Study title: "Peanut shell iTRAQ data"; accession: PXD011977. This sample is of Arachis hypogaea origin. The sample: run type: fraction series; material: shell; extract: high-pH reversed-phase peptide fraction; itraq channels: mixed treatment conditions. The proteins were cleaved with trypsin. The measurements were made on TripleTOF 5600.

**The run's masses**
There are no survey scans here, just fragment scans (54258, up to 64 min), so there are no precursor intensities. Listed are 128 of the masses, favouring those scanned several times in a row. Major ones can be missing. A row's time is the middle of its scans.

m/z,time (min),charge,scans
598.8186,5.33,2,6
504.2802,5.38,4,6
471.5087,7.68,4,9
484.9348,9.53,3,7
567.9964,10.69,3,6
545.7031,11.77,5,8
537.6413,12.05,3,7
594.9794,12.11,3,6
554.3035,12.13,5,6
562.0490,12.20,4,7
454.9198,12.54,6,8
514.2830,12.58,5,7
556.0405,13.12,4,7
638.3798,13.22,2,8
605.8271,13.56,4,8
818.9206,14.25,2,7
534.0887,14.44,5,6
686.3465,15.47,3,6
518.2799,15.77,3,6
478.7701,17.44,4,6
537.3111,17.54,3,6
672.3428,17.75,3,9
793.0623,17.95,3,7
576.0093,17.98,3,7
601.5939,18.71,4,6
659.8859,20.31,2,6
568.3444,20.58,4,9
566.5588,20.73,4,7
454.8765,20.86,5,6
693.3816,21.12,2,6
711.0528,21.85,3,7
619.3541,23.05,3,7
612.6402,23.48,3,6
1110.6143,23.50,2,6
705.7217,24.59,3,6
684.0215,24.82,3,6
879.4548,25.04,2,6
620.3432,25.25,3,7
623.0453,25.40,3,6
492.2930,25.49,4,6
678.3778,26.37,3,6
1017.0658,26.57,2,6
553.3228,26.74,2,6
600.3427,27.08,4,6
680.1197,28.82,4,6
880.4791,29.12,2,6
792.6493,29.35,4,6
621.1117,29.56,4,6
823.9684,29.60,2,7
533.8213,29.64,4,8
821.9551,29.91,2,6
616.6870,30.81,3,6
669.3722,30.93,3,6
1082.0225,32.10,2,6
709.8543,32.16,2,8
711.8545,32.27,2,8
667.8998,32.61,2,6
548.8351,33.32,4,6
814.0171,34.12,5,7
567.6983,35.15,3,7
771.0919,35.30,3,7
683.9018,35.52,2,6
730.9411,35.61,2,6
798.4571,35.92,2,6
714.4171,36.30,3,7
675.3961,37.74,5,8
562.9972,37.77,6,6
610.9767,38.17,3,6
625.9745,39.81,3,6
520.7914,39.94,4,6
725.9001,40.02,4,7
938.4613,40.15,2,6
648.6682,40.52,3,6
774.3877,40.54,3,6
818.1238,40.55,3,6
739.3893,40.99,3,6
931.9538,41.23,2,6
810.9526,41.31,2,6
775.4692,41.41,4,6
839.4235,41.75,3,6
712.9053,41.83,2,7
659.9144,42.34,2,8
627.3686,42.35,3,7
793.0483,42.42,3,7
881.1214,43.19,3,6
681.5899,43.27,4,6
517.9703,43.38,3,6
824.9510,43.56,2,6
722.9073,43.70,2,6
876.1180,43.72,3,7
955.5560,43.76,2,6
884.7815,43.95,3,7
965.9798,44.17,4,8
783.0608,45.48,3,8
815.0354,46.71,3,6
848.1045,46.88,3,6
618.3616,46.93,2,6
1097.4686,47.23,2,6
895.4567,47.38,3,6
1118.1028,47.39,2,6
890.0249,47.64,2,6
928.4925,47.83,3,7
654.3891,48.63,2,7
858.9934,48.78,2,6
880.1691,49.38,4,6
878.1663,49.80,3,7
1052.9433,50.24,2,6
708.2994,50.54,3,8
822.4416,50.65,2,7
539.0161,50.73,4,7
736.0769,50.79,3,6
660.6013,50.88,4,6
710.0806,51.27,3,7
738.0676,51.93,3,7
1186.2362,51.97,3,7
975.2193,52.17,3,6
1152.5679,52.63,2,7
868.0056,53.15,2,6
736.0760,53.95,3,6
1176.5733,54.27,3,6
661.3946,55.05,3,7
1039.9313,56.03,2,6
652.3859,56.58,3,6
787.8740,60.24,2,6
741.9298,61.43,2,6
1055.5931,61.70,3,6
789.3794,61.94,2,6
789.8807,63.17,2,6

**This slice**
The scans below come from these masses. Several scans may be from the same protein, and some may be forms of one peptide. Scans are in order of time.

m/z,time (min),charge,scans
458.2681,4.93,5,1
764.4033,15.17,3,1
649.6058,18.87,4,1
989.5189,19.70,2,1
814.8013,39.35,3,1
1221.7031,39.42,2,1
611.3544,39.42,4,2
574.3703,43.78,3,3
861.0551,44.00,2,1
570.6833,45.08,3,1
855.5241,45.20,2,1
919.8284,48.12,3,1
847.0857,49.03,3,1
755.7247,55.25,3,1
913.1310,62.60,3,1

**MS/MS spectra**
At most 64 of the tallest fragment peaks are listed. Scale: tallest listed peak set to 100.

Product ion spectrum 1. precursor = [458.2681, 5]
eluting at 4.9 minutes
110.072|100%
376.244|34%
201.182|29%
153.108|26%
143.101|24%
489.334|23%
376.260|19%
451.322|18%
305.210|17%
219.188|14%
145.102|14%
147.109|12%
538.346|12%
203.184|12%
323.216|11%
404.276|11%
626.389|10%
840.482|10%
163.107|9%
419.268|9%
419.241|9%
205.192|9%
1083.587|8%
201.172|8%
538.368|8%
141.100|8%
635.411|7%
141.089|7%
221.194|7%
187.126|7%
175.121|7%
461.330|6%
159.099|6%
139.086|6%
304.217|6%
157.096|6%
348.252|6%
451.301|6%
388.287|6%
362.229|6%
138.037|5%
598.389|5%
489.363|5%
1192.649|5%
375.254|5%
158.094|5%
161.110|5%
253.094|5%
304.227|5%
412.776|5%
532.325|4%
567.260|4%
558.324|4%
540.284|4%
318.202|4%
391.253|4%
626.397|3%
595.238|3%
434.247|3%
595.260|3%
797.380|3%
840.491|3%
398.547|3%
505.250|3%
Interpreted peaks: 110.072 imm H; 318.202 y3^2; 348.252 a1; 376.244 b1; 451.322 y1; 461.330 a2; 489.334 b2; 538.346 y2; 598.389 a3; 626.389 b3; 635.411 y3; 840.491 b5; 1083.587 b7
Suggested sequence: [iTRAQ8plex]-ALHVDQDHK[iTRAQ8plex]PSK[iTRAQ8plex], probability 99%
Protein: Carboxypeptidase (Ahy_A01g001402, A0A445EN51)

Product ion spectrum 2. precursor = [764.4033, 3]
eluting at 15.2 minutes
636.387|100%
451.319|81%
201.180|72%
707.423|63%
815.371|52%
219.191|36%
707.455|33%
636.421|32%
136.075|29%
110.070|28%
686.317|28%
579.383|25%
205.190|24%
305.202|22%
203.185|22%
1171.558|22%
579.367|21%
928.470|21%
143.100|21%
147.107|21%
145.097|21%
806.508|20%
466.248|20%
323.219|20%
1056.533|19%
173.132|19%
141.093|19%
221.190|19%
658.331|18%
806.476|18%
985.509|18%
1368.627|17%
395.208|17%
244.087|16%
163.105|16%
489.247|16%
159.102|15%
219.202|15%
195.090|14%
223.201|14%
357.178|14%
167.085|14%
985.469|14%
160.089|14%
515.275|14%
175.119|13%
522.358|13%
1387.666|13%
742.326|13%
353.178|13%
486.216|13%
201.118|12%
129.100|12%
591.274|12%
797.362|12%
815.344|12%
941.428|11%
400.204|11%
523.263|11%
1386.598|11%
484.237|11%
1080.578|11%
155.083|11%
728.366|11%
Interpreted peaks: 110.070 imm H; 136.075 imm Y; 173.132 a2; 195.090 internal-GH; 357.178 internal-LGAD; 395.208 b4; 451.319 y1; 466.248 b5; 484.237 b10-H2O^2; 522.358 y2; 523.263 b6; 579.383 y3; 636.387 y4; 658.331 a7; 686.317 b7; 707.423 y5; 797.362 b8-H2O; 806.508 y6; 815.371 b8; 928.470 b9; 985.469 b10; 1171.558 b12; 1368.627 b15-H2O
Suggested sequence: TVGHAGYELGADASGVVAGGAK[iTRAQ8plex], probability 99%
Protein: Uncharacterized protein (DS421_19g665770, A0A6B9VBK0)

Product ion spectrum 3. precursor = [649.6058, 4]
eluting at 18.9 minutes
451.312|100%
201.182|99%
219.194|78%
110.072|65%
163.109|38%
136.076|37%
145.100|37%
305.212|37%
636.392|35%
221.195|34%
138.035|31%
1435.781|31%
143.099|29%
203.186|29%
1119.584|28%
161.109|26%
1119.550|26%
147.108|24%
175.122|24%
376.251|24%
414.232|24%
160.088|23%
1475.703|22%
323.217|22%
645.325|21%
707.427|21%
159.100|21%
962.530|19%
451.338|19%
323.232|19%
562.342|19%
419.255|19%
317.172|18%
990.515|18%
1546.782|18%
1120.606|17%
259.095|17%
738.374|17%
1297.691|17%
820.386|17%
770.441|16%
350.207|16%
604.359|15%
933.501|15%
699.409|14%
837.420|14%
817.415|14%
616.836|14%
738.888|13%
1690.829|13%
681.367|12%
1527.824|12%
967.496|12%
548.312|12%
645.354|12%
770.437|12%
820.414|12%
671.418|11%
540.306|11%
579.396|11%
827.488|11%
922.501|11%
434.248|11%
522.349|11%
Against scan 2, the neutral mass is about 304.21 Da heavier. The peaks in common include that scan's y1, y2, y4 and y5. Shifted by that mass: scan 2's b4 to 699.409, b5 to 770.441, b7 to 990.515, b8 to 1119.584.
Interpreted peaks: 110.072 imm H; 136.076 imm Y; 305.212 tag ion; 350.207 b4^2; 414.232 b6^2; 451.312 y1; 522.349 y2; 562.342 b3; 616.836 b9^2; 636.392 y4; 645.354 b10^2; 699.409 b4; 707.427 y5; 738.374 b12^2; 770.441 b5; 817.415 b14^2; 962.530 a7; 990.515 b7; 1119.584 b8; 1546.782 b13; 1690.829 b15
Suggested sequence: [iTRAQ8plex]-TVGHAGYELGADASGVVAGGAK[iTRAQ8plex], probability 99%
Protein: Uncharacterized protein (DS421_19g665770, A0A6B9VBK0)

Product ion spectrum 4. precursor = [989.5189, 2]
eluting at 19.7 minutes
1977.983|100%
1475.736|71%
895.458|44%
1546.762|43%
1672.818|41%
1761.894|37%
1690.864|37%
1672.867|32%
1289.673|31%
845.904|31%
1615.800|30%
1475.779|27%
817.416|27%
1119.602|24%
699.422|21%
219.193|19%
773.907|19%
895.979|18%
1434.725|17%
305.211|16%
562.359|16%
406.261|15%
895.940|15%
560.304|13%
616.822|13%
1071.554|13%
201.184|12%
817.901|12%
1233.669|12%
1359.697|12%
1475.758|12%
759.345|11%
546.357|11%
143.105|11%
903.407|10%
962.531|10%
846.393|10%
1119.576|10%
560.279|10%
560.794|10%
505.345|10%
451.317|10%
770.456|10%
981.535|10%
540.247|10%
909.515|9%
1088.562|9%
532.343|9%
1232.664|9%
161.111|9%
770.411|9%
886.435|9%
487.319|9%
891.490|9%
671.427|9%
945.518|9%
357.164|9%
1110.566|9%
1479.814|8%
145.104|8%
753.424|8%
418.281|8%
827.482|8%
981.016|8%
Against scan 3, this peptide measures about 617.37 Da lighter. Recurring here: that scan's b4, b5, b8, b9^2, b13, b14^2 and b15.
Interpreted peaks: 406.261 b1; 487.319 b2-H2O; 562.359 b3; 616.822 b9^2; 699.422 b4; 770.456 b5; 773.907 b13^2; 817.416 b14^2; 827.482 b6; 845.904 b15^2; 886.435 b16-H2O^2; 895.458 b16^2; 981.016 prec-NH3^2; 1119.576 b8; 1232.664 b9; 1233.669 b9 isotope; 1289.673 b10; 1475.736 b12; 1546.762 b13; 1615.800 b14-H2O; 1672.818 b15-H2O; 1690.864 b15
Suggested sequence: [iTRAQ8plex]-TVGHAGYELGADASGVVA, probability 99%
Protein: Uncharacterized protein (DS421_19g665770, A0A6B9VBK0)

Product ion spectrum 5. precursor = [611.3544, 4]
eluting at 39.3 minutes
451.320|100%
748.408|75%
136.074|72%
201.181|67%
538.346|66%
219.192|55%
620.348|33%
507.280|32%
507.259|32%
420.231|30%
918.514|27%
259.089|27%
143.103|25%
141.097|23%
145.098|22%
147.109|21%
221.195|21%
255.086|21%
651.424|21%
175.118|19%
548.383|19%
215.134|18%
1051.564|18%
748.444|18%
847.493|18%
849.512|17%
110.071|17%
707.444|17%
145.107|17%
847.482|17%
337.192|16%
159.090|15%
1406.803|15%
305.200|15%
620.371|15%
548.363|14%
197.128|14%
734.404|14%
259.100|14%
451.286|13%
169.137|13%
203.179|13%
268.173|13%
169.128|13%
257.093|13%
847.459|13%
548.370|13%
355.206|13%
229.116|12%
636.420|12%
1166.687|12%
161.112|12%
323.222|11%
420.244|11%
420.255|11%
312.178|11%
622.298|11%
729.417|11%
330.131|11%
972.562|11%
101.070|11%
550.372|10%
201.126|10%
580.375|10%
Interpreted peaks: 101.070 imm Q; 136.074 imm Y; 420.244 b1; 451.320 y1; 507.280 b2; 538.346 y2; 620.348 b3; 620.371 y9^2; 651.424 y3; 748.408 b4; 847.482 b5; 918.514 b6; 972.562 y6
Suggested sequence: [iTRAQ8plex]-DSLQVAATLAPVGTYLSK[iTRAQ8plex], probability 99%
Protein: Uncharacterized protein (Ahy_B05g079543, A0A444ZA72)

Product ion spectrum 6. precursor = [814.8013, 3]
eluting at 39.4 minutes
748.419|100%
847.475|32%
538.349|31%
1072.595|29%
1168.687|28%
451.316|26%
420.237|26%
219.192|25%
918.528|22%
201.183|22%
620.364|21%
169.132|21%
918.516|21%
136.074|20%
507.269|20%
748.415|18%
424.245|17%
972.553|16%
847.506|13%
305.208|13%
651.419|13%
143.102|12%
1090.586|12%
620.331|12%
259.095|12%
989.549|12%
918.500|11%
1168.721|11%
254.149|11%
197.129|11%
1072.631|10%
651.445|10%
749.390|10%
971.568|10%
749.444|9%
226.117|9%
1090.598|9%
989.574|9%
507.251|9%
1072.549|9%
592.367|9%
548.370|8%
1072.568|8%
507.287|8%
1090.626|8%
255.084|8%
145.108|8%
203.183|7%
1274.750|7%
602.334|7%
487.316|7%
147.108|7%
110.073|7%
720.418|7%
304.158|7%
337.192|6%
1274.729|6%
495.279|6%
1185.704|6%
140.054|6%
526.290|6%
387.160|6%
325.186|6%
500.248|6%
The same neutral mass as scan 5, at another charge and at about the same time. Shared peaks include that scan's b1, b2, b4, b5, b6, y1, y2 and y6.
Interpreted peaks: 136.074 imm Y; 254.149 internal-PVG; 325.186 internal-APVG; 420.237 b1; 451.316 y1; 507.269 b2; 538.349 y2; 592.367 a3; 602.334 b3-H2O; 620.364 b3; 651.445 y3; 720.418 a4; 748.415 b4; 847.475 b5; 918.516 b6; 972.553 y6; 989.549 b7; 1072.595 b8-H2O; 1090.598 b8; 1168.687 y8; 1274.729 b10
Suggested sequence: [iTRAQ8plex]-DSLQVAATLAPVGTYLSK[iTRAQ8plex], probability 99%
Protein: Uncharacterized protein (Ahy_B05g079543, A0A444ZA72)

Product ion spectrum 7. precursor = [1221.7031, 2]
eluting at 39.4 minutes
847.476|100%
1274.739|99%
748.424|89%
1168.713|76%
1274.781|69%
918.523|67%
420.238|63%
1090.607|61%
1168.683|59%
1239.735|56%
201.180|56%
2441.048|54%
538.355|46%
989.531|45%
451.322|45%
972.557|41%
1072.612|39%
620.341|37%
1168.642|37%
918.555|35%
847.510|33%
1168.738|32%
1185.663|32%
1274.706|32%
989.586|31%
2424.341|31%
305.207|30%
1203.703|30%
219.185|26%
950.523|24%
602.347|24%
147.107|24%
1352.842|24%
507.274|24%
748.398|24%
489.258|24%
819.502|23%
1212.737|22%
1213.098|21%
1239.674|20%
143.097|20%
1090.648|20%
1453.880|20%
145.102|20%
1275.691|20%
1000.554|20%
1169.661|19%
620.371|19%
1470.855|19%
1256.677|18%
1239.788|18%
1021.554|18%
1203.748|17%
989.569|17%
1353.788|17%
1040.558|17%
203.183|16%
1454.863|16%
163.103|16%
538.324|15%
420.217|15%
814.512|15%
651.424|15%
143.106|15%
Same neutral mass as scan 5, in a different charge state and at about the same time. Recurring here: that scan's b4, b5, b6, y1, y2, y3, y6 and y9^2.
Interpreted peaks: 420.238 b1; 451.322 y1; 489.258 b2-H2O; 507.274 b2; 538.355 y2; 602.347 b3-H2O; 620.371 y9^2; 651.424 y3; 748.424 b4; 814.512 y4; 847.476 b5; 918.523 b6; 972.557 y6; 989.569 b7; 1072.612 b8-H2O; 1090.607 b8; 1168.683 y8; 1185.663 b9-H2O; 1203.703 b9; 1239.735 y9; 1274.739 b10; 1352.842 y10; 1353.788 b11-H2O; 1453.880 y11; 1470.855 b12
Suggested sequence: [iTRAQ8plex]-DSLQVAATLAPVGTYLSK[iTRAQ8plex], probability 99%
Protein: Uncharacterized protein (Ahy_B05g079543, A0A444ZA72)

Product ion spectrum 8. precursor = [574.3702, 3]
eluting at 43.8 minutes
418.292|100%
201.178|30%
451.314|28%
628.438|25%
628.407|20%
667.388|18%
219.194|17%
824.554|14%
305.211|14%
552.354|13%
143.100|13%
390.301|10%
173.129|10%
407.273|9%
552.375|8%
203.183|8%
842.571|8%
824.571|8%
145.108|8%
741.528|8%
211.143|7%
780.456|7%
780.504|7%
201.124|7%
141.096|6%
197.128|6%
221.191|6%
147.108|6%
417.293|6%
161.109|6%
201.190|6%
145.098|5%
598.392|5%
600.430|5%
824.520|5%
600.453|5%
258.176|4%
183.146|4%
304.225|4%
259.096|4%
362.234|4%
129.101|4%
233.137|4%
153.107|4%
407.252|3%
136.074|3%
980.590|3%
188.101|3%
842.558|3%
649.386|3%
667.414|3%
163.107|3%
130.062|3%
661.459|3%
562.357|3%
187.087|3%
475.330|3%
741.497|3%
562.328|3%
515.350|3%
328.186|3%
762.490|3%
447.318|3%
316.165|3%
Interpreted peaks: 173.129 internal-TV-CO; 201.124 internal-TV; 211.143 internal-PL; 305.211 tag ion; 328.186 internal-VLD; 390.301 a1; 418.292 b1; 451.314 y1; 515.350 b2; 552.375 y2; 600.430 a3; 628.438 b3; 649.386 y3-H2O; 667.388 y3; 741.528 b4; 824.554 b5-H2O; 842.571 b5; 980.590 y6
Suggested sequence: [iTRAQ8plex]-LPLITVLDTK[iTRAQ8plex], probability 99%
Protein: Uncharacterized protein (Ahy_B05g079543, A0A444ZA72)

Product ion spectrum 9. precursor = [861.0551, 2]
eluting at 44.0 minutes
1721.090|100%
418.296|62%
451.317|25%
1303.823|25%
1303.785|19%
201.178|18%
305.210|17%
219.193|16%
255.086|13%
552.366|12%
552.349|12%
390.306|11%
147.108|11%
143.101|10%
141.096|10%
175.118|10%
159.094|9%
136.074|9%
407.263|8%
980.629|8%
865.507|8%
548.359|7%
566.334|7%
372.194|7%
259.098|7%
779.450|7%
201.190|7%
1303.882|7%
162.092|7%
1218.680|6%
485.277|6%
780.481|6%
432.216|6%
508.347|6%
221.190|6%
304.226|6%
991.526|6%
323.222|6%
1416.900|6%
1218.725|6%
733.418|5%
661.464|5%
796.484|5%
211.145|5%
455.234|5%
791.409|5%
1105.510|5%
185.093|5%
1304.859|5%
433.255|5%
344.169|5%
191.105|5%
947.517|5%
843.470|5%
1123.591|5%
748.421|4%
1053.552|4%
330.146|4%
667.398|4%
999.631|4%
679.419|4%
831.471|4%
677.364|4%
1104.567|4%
Same neutral mass as scan 8, in a different charge state and at about the same time. Shared peaks include scan 8's b1, y1, y2 and y3.
Interpreted peaks: 390.306 a1; 418.296 b1; 451.317 y1; 552.366 y2; 667.398 y3; 780.481 y4; 1303.823 y9
Suggested sequence: [iTRAQ8plex]-LPLITVLDTK[iTRAQ8plex], probability 99%
Protein: Uncharacterized protein (Ahy_B05g079543, A0A444ZA72)

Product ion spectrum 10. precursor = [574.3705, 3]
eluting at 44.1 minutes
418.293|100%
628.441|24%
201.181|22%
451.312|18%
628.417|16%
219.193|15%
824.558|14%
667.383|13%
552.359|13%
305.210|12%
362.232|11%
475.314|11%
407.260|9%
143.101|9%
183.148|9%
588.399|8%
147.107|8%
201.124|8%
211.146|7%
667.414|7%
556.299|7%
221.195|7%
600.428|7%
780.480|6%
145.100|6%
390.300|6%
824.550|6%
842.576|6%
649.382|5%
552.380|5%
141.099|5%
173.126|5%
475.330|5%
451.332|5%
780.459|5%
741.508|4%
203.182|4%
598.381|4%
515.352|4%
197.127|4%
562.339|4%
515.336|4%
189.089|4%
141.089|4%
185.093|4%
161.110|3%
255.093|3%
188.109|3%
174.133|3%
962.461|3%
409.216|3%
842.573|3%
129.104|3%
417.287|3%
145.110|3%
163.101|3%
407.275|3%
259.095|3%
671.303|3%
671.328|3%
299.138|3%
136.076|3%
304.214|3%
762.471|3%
Same precursor as scan 8 and at about the same time. Shared peaks include scan 8's b1, b2, b3, b5, y1 and y3.
Interpreted peaks: 305.210 tag ion; 390.300 a1; 418.293 b1; 451.312 y1; 515.352 b2; 552.359 y2; 600.428 a3; 628.441 b3; 649.382 y3-H2O; 667.383 y3; 741.508 b4; 762.471 y4-H2O; 780.480 y4; 824.558 b5-H2O; 842.573 b5
Suggested sequence: [iTRAQ8plex]-LPLITVLDTK[iTRAQ8plex], probability 99%
Protein: Uncharacterized protein (Ahy_B05g079543, A0A444ZA72)

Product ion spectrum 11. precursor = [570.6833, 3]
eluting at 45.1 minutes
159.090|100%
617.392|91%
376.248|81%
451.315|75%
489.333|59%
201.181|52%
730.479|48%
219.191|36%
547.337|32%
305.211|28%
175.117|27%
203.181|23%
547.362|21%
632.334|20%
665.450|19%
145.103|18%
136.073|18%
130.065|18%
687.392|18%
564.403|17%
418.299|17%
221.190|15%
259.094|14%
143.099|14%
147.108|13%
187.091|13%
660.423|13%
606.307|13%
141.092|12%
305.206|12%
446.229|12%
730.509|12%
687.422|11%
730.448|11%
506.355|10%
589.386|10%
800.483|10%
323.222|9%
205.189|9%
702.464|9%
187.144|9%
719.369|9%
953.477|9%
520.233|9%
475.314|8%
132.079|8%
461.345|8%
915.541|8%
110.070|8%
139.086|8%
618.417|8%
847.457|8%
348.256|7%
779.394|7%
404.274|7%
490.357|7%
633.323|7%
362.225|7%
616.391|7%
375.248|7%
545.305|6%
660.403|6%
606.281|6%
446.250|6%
Interpreted peaks: 159.090 imm W; 305.211 tag ion; 348.256 a1; 376.248 b1; 451.315 y1; 461.345 a2; 489.333 b2; 547.337 y6^2; 564.403 y2; 617.392 b3; 665.450 y3; 730.479 b4
Suggested sequence: [iTRAQ8plex]-ALQLWETLK[iTRAQ8plex], probability 99%
Protein: Cytochrome b5 heme-binding domain-containing protein (Ahy_A05g021999, A0A445CZB2)

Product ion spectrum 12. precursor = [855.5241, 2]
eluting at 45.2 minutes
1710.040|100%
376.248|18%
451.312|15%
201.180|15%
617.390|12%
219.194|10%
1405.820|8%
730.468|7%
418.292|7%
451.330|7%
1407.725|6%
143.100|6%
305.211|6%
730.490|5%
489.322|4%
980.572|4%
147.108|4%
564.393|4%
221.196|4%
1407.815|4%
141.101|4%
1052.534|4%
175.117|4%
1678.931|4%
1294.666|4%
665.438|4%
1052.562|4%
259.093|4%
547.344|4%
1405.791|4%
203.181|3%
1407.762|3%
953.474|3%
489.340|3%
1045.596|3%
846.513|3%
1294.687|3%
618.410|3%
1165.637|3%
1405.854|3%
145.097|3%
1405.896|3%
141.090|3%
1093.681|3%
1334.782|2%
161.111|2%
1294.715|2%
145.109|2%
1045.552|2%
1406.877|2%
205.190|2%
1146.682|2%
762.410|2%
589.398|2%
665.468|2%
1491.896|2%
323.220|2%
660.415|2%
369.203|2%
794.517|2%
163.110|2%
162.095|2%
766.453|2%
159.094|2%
The same neutral mass as scan 11, in a different charge state and at about the same time. Shared peaks include that scan's b1, b2, b3, b4, y1, y2 and y3.
Interpreted peaks: 159.094 imm W; 305.211 tag ion; 376.248 b1; 451.312 y1; 489.340 b2; 564.393 y2; 589.398 a3; 617.390 b3; 665.438 y3; 730.468 b4; 846.513 prec-H2O^2; 980.572 y5; 1045.596 b6; 1334.782 y8
Suggested sequence: [iTRAQ8plex]-ALQLWETLK[iTRAQ8plex], probability 99%
Protein: Cytochrome b5 heme-binding domain-containing protein (Ahy_A05g021999, A0A445CZB2)

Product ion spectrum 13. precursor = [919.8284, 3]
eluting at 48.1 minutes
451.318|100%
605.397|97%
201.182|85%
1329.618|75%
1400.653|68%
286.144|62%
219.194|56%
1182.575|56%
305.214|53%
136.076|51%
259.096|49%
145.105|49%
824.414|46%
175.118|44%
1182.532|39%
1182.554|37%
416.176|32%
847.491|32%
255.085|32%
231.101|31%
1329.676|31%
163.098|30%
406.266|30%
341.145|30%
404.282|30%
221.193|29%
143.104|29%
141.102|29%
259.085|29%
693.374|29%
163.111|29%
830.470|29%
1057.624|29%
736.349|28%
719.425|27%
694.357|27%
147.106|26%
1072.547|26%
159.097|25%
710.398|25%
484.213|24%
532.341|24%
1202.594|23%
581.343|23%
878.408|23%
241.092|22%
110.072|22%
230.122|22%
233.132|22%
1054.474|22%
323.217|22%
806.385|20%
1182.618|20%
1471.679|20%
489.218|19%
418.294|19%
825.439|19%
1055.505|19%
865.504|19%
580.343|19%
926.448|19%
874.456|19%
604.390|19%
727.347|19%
Interpreted peaks: 305.214 tag ion; 406.266 b1; 451.318 y1; 605.397 y3; 693.374 b4; 719.425 y4; 824.414 b5; 830.470 y5-NH3; 847.491 y5; 1182.554 b8; 1329.618 b9; 1400.653 b10; 1471.679 b11
Suggested sequence: [iTRAQ8plex]-TATN[Deamidated]MTEQFAALAAIAQNPGK[iTRAQ8plex], probability 95%
Protein: a variant or close relative of Puromycin-sensitive aminopeptidase (Ahy_A03g012627, A0A445DU18)

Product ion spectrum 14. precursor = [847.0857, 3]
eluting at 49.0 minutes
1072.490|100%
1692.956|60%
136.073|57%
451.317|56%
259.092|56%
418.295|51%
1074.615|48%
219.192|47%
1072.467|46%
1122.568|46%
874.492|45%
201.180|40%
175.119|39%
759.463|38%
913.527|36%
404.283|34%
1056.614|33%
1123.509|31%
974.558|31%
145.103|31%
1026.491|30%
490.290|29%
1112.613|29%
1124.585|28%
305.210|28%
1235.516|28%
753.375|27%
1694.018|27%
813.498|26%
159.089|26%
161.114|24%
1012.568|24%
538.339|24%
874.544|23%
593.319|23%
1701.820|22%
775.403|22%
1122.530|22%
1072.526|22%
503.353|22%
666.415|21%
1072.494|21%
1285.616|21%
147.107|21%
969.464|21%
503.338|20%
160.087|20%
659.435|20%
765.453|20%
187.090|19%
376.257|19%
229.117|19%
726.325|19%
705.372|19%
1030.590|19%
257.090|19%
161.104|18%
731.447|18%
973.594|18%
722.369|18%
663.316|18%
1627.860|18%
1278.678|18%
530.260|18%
Interpreted peaks: 136.073 imm Y; 175.119 y1; 305.210 tag ion; 418.295 b1; 759.463 b4; 874.492 b5; 1072.467 y8; 1074.615 b7; 1235.516 y9
Suggested sequence: [iTRAQ8plex]-LNNLDVTMVYPEPWC[Carbamidomethyl]MPR, probability 85%; alternatively other, probability 15%
Protein: monodehydroascorbate reductase (NADH) (Ahy_A02g005596, A0A445E7N6)

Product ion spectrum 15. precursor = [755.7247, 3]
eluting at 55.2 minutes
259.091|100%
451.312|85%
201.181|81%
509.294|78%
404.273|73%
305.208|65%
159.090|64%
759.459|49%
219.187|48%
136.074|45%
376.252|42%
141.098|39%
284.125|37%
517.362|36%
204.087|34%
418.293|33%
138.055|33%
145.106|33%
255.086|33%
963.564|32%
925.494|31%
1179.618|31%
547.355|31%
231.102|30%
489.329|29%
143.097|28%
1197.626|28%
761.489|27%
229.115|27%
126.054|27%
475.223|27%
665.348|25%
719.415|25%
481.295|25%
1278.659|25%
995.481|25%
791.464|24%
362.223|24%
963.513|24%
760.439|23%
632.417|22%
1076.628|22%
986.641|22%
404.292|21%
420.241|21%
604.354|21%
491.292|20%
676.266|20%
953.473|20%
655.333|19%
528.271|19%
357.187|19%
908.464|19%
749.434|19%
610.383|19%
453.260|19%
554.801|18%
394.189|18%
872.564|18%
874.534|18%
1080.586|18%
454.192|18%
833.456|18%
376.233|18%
Interpreted peaks: none made
Suggested sequence: no reliable match

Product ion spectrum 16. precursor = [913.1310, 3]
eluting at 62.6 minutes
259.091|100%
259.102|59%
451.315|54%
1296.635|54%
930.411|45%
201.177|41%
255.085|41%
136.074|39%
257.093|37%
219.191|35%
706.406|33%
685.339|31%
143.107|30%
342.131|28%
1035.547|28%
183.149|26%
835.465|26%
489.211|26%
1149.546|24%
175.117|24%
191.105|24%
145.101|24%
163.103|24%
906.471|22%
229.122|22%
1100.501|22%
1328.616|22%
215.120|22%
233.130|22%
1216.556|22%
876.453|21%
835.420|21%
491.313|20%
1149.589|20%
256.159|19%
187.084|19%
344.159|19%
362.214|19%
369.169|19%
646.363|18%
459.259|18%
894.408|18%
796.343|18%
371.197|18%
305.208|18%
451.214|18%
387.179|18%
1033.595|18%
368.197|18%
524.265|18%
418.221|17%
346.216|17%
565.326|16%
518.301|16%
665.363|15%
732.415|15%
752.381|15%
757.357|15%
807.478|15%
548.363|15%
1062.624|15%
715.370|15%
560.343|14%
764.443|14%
Interpreted peaks: 175.117 y1; 491.313 b2; 560.343 b3-H2O; 685.339 y5; 706.406 b4; 906.471 b6; 930.411 y7; 1100.501 y9; 1149.589 b8; 1296.635 b9; 1328.616 y11
Suggested sequence: [iTRAQ8plex]-SVSQEAENFLLDAVNMSFFER, probability 90%
Protein: Uncharacterized protein (Ahy_A05g024477, A0A445D5U1)

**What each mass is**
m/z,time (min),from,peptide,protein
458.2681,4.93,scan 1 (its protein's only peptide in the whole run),[iTRAQ8plex]-ALHVDQDHK[iTRAQ8plex]PSK[iTRAQ8plex],Carboxypeptidase (A0A445EN51) (rests on one peptide)
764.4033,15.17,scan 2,TVGHAGYELGADASGVVAGGAK[iTRAQ8plex],Uncharacterized protein (A0A6B9VBK0)
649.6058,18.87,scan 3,[iTRAQ8plex]-TVGHAGYELGADASGVVAGGAK[iTRAQ8plex],Uncharacterized protein (A0A6B9VBK0)
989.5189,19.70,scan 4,[iTRAQ8plex]-TVGHAGYELGADASGVVA,Uncharacterized protein (A0A6B9VBK0)
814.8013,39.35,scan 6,[iTRAQ8plex]-DSLQVAATLAPVGTYLSK[iTRAQ8plex],Uncharacterized protein (A0A444ZA72)
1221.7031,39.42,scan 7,[iTRAQ8plex]-DSLQVAATLAPVGTYLSK[iTRAQ8plex],Uncharacterized protein (A0A444ZA72)
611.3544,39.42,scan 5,[iTRAQ8plex]-DSLQVAATLAPVGTYLSK[iTRAQ8plex],Uncharacterized protein (A0A444ZA72)
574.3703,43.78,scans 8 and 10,[iTRAQ8plex]-LPLITVLDTK[iTRAQ8plex],Uncharacterized protein (A0A444ZA72)
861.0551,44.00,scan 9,[iTRAQ8plex]-LPLITVLDTK[iTRAQ8plex],Uncharacterized protein (A0A444ZA72)
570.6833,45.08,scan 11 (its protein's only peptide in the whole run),[iTRAQ8plex]-ALQLWETLK[iTRAQ8plex],Cytochrome b5 heme-binding domain-containing protein (A0A445CZB2) (rests on one peptide)
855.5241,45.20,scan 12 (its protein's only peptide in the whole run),[iTRAQ8plex]-ALQLWETLK[iTRAQ8plex],Cytochrome b5 heme-binding domain-containing protein (A0A445CZB2) (rests on one peptide)
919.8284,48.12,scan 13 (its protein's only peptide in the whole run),[iTRAQ8plex]-TATN[Deamidated]MTEQFAALAAIAQNPGK[iTRAQ8plex],a variant or close relative of Puromycin-sensitive aminopeptidase (A0A445DU18) (rests on one peptide)
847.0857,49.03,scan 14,[iTRAQ8plex]-LNNLDVTMVYPEPWC[Carbamidomethyl]MPR,monodehydroascorbate reductase (NADH) (A0A445E7N6)
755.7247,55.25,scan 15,not assigned,-
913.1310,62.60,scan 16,[iTRAQ8plex]-SVSQEAENFLLDAVNMSFFER,Uncharacterized protein (A0A445D5U1)

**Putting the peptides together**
- Scans 2, 3 and 4: 2 peptides of Uncharacterized protein (DS421_19g665770, A0A6B9VBK0). These scans cover residues 44-65 of its 155 residues.
- Scans 5, 6, 7, 8, 9 and 10: 2 peptides of Uncharacterized protein (Ahy_B05g079543, A0A444ZA72). These scans cover residues 440-449 and 1260-1277 of its 1602 residues.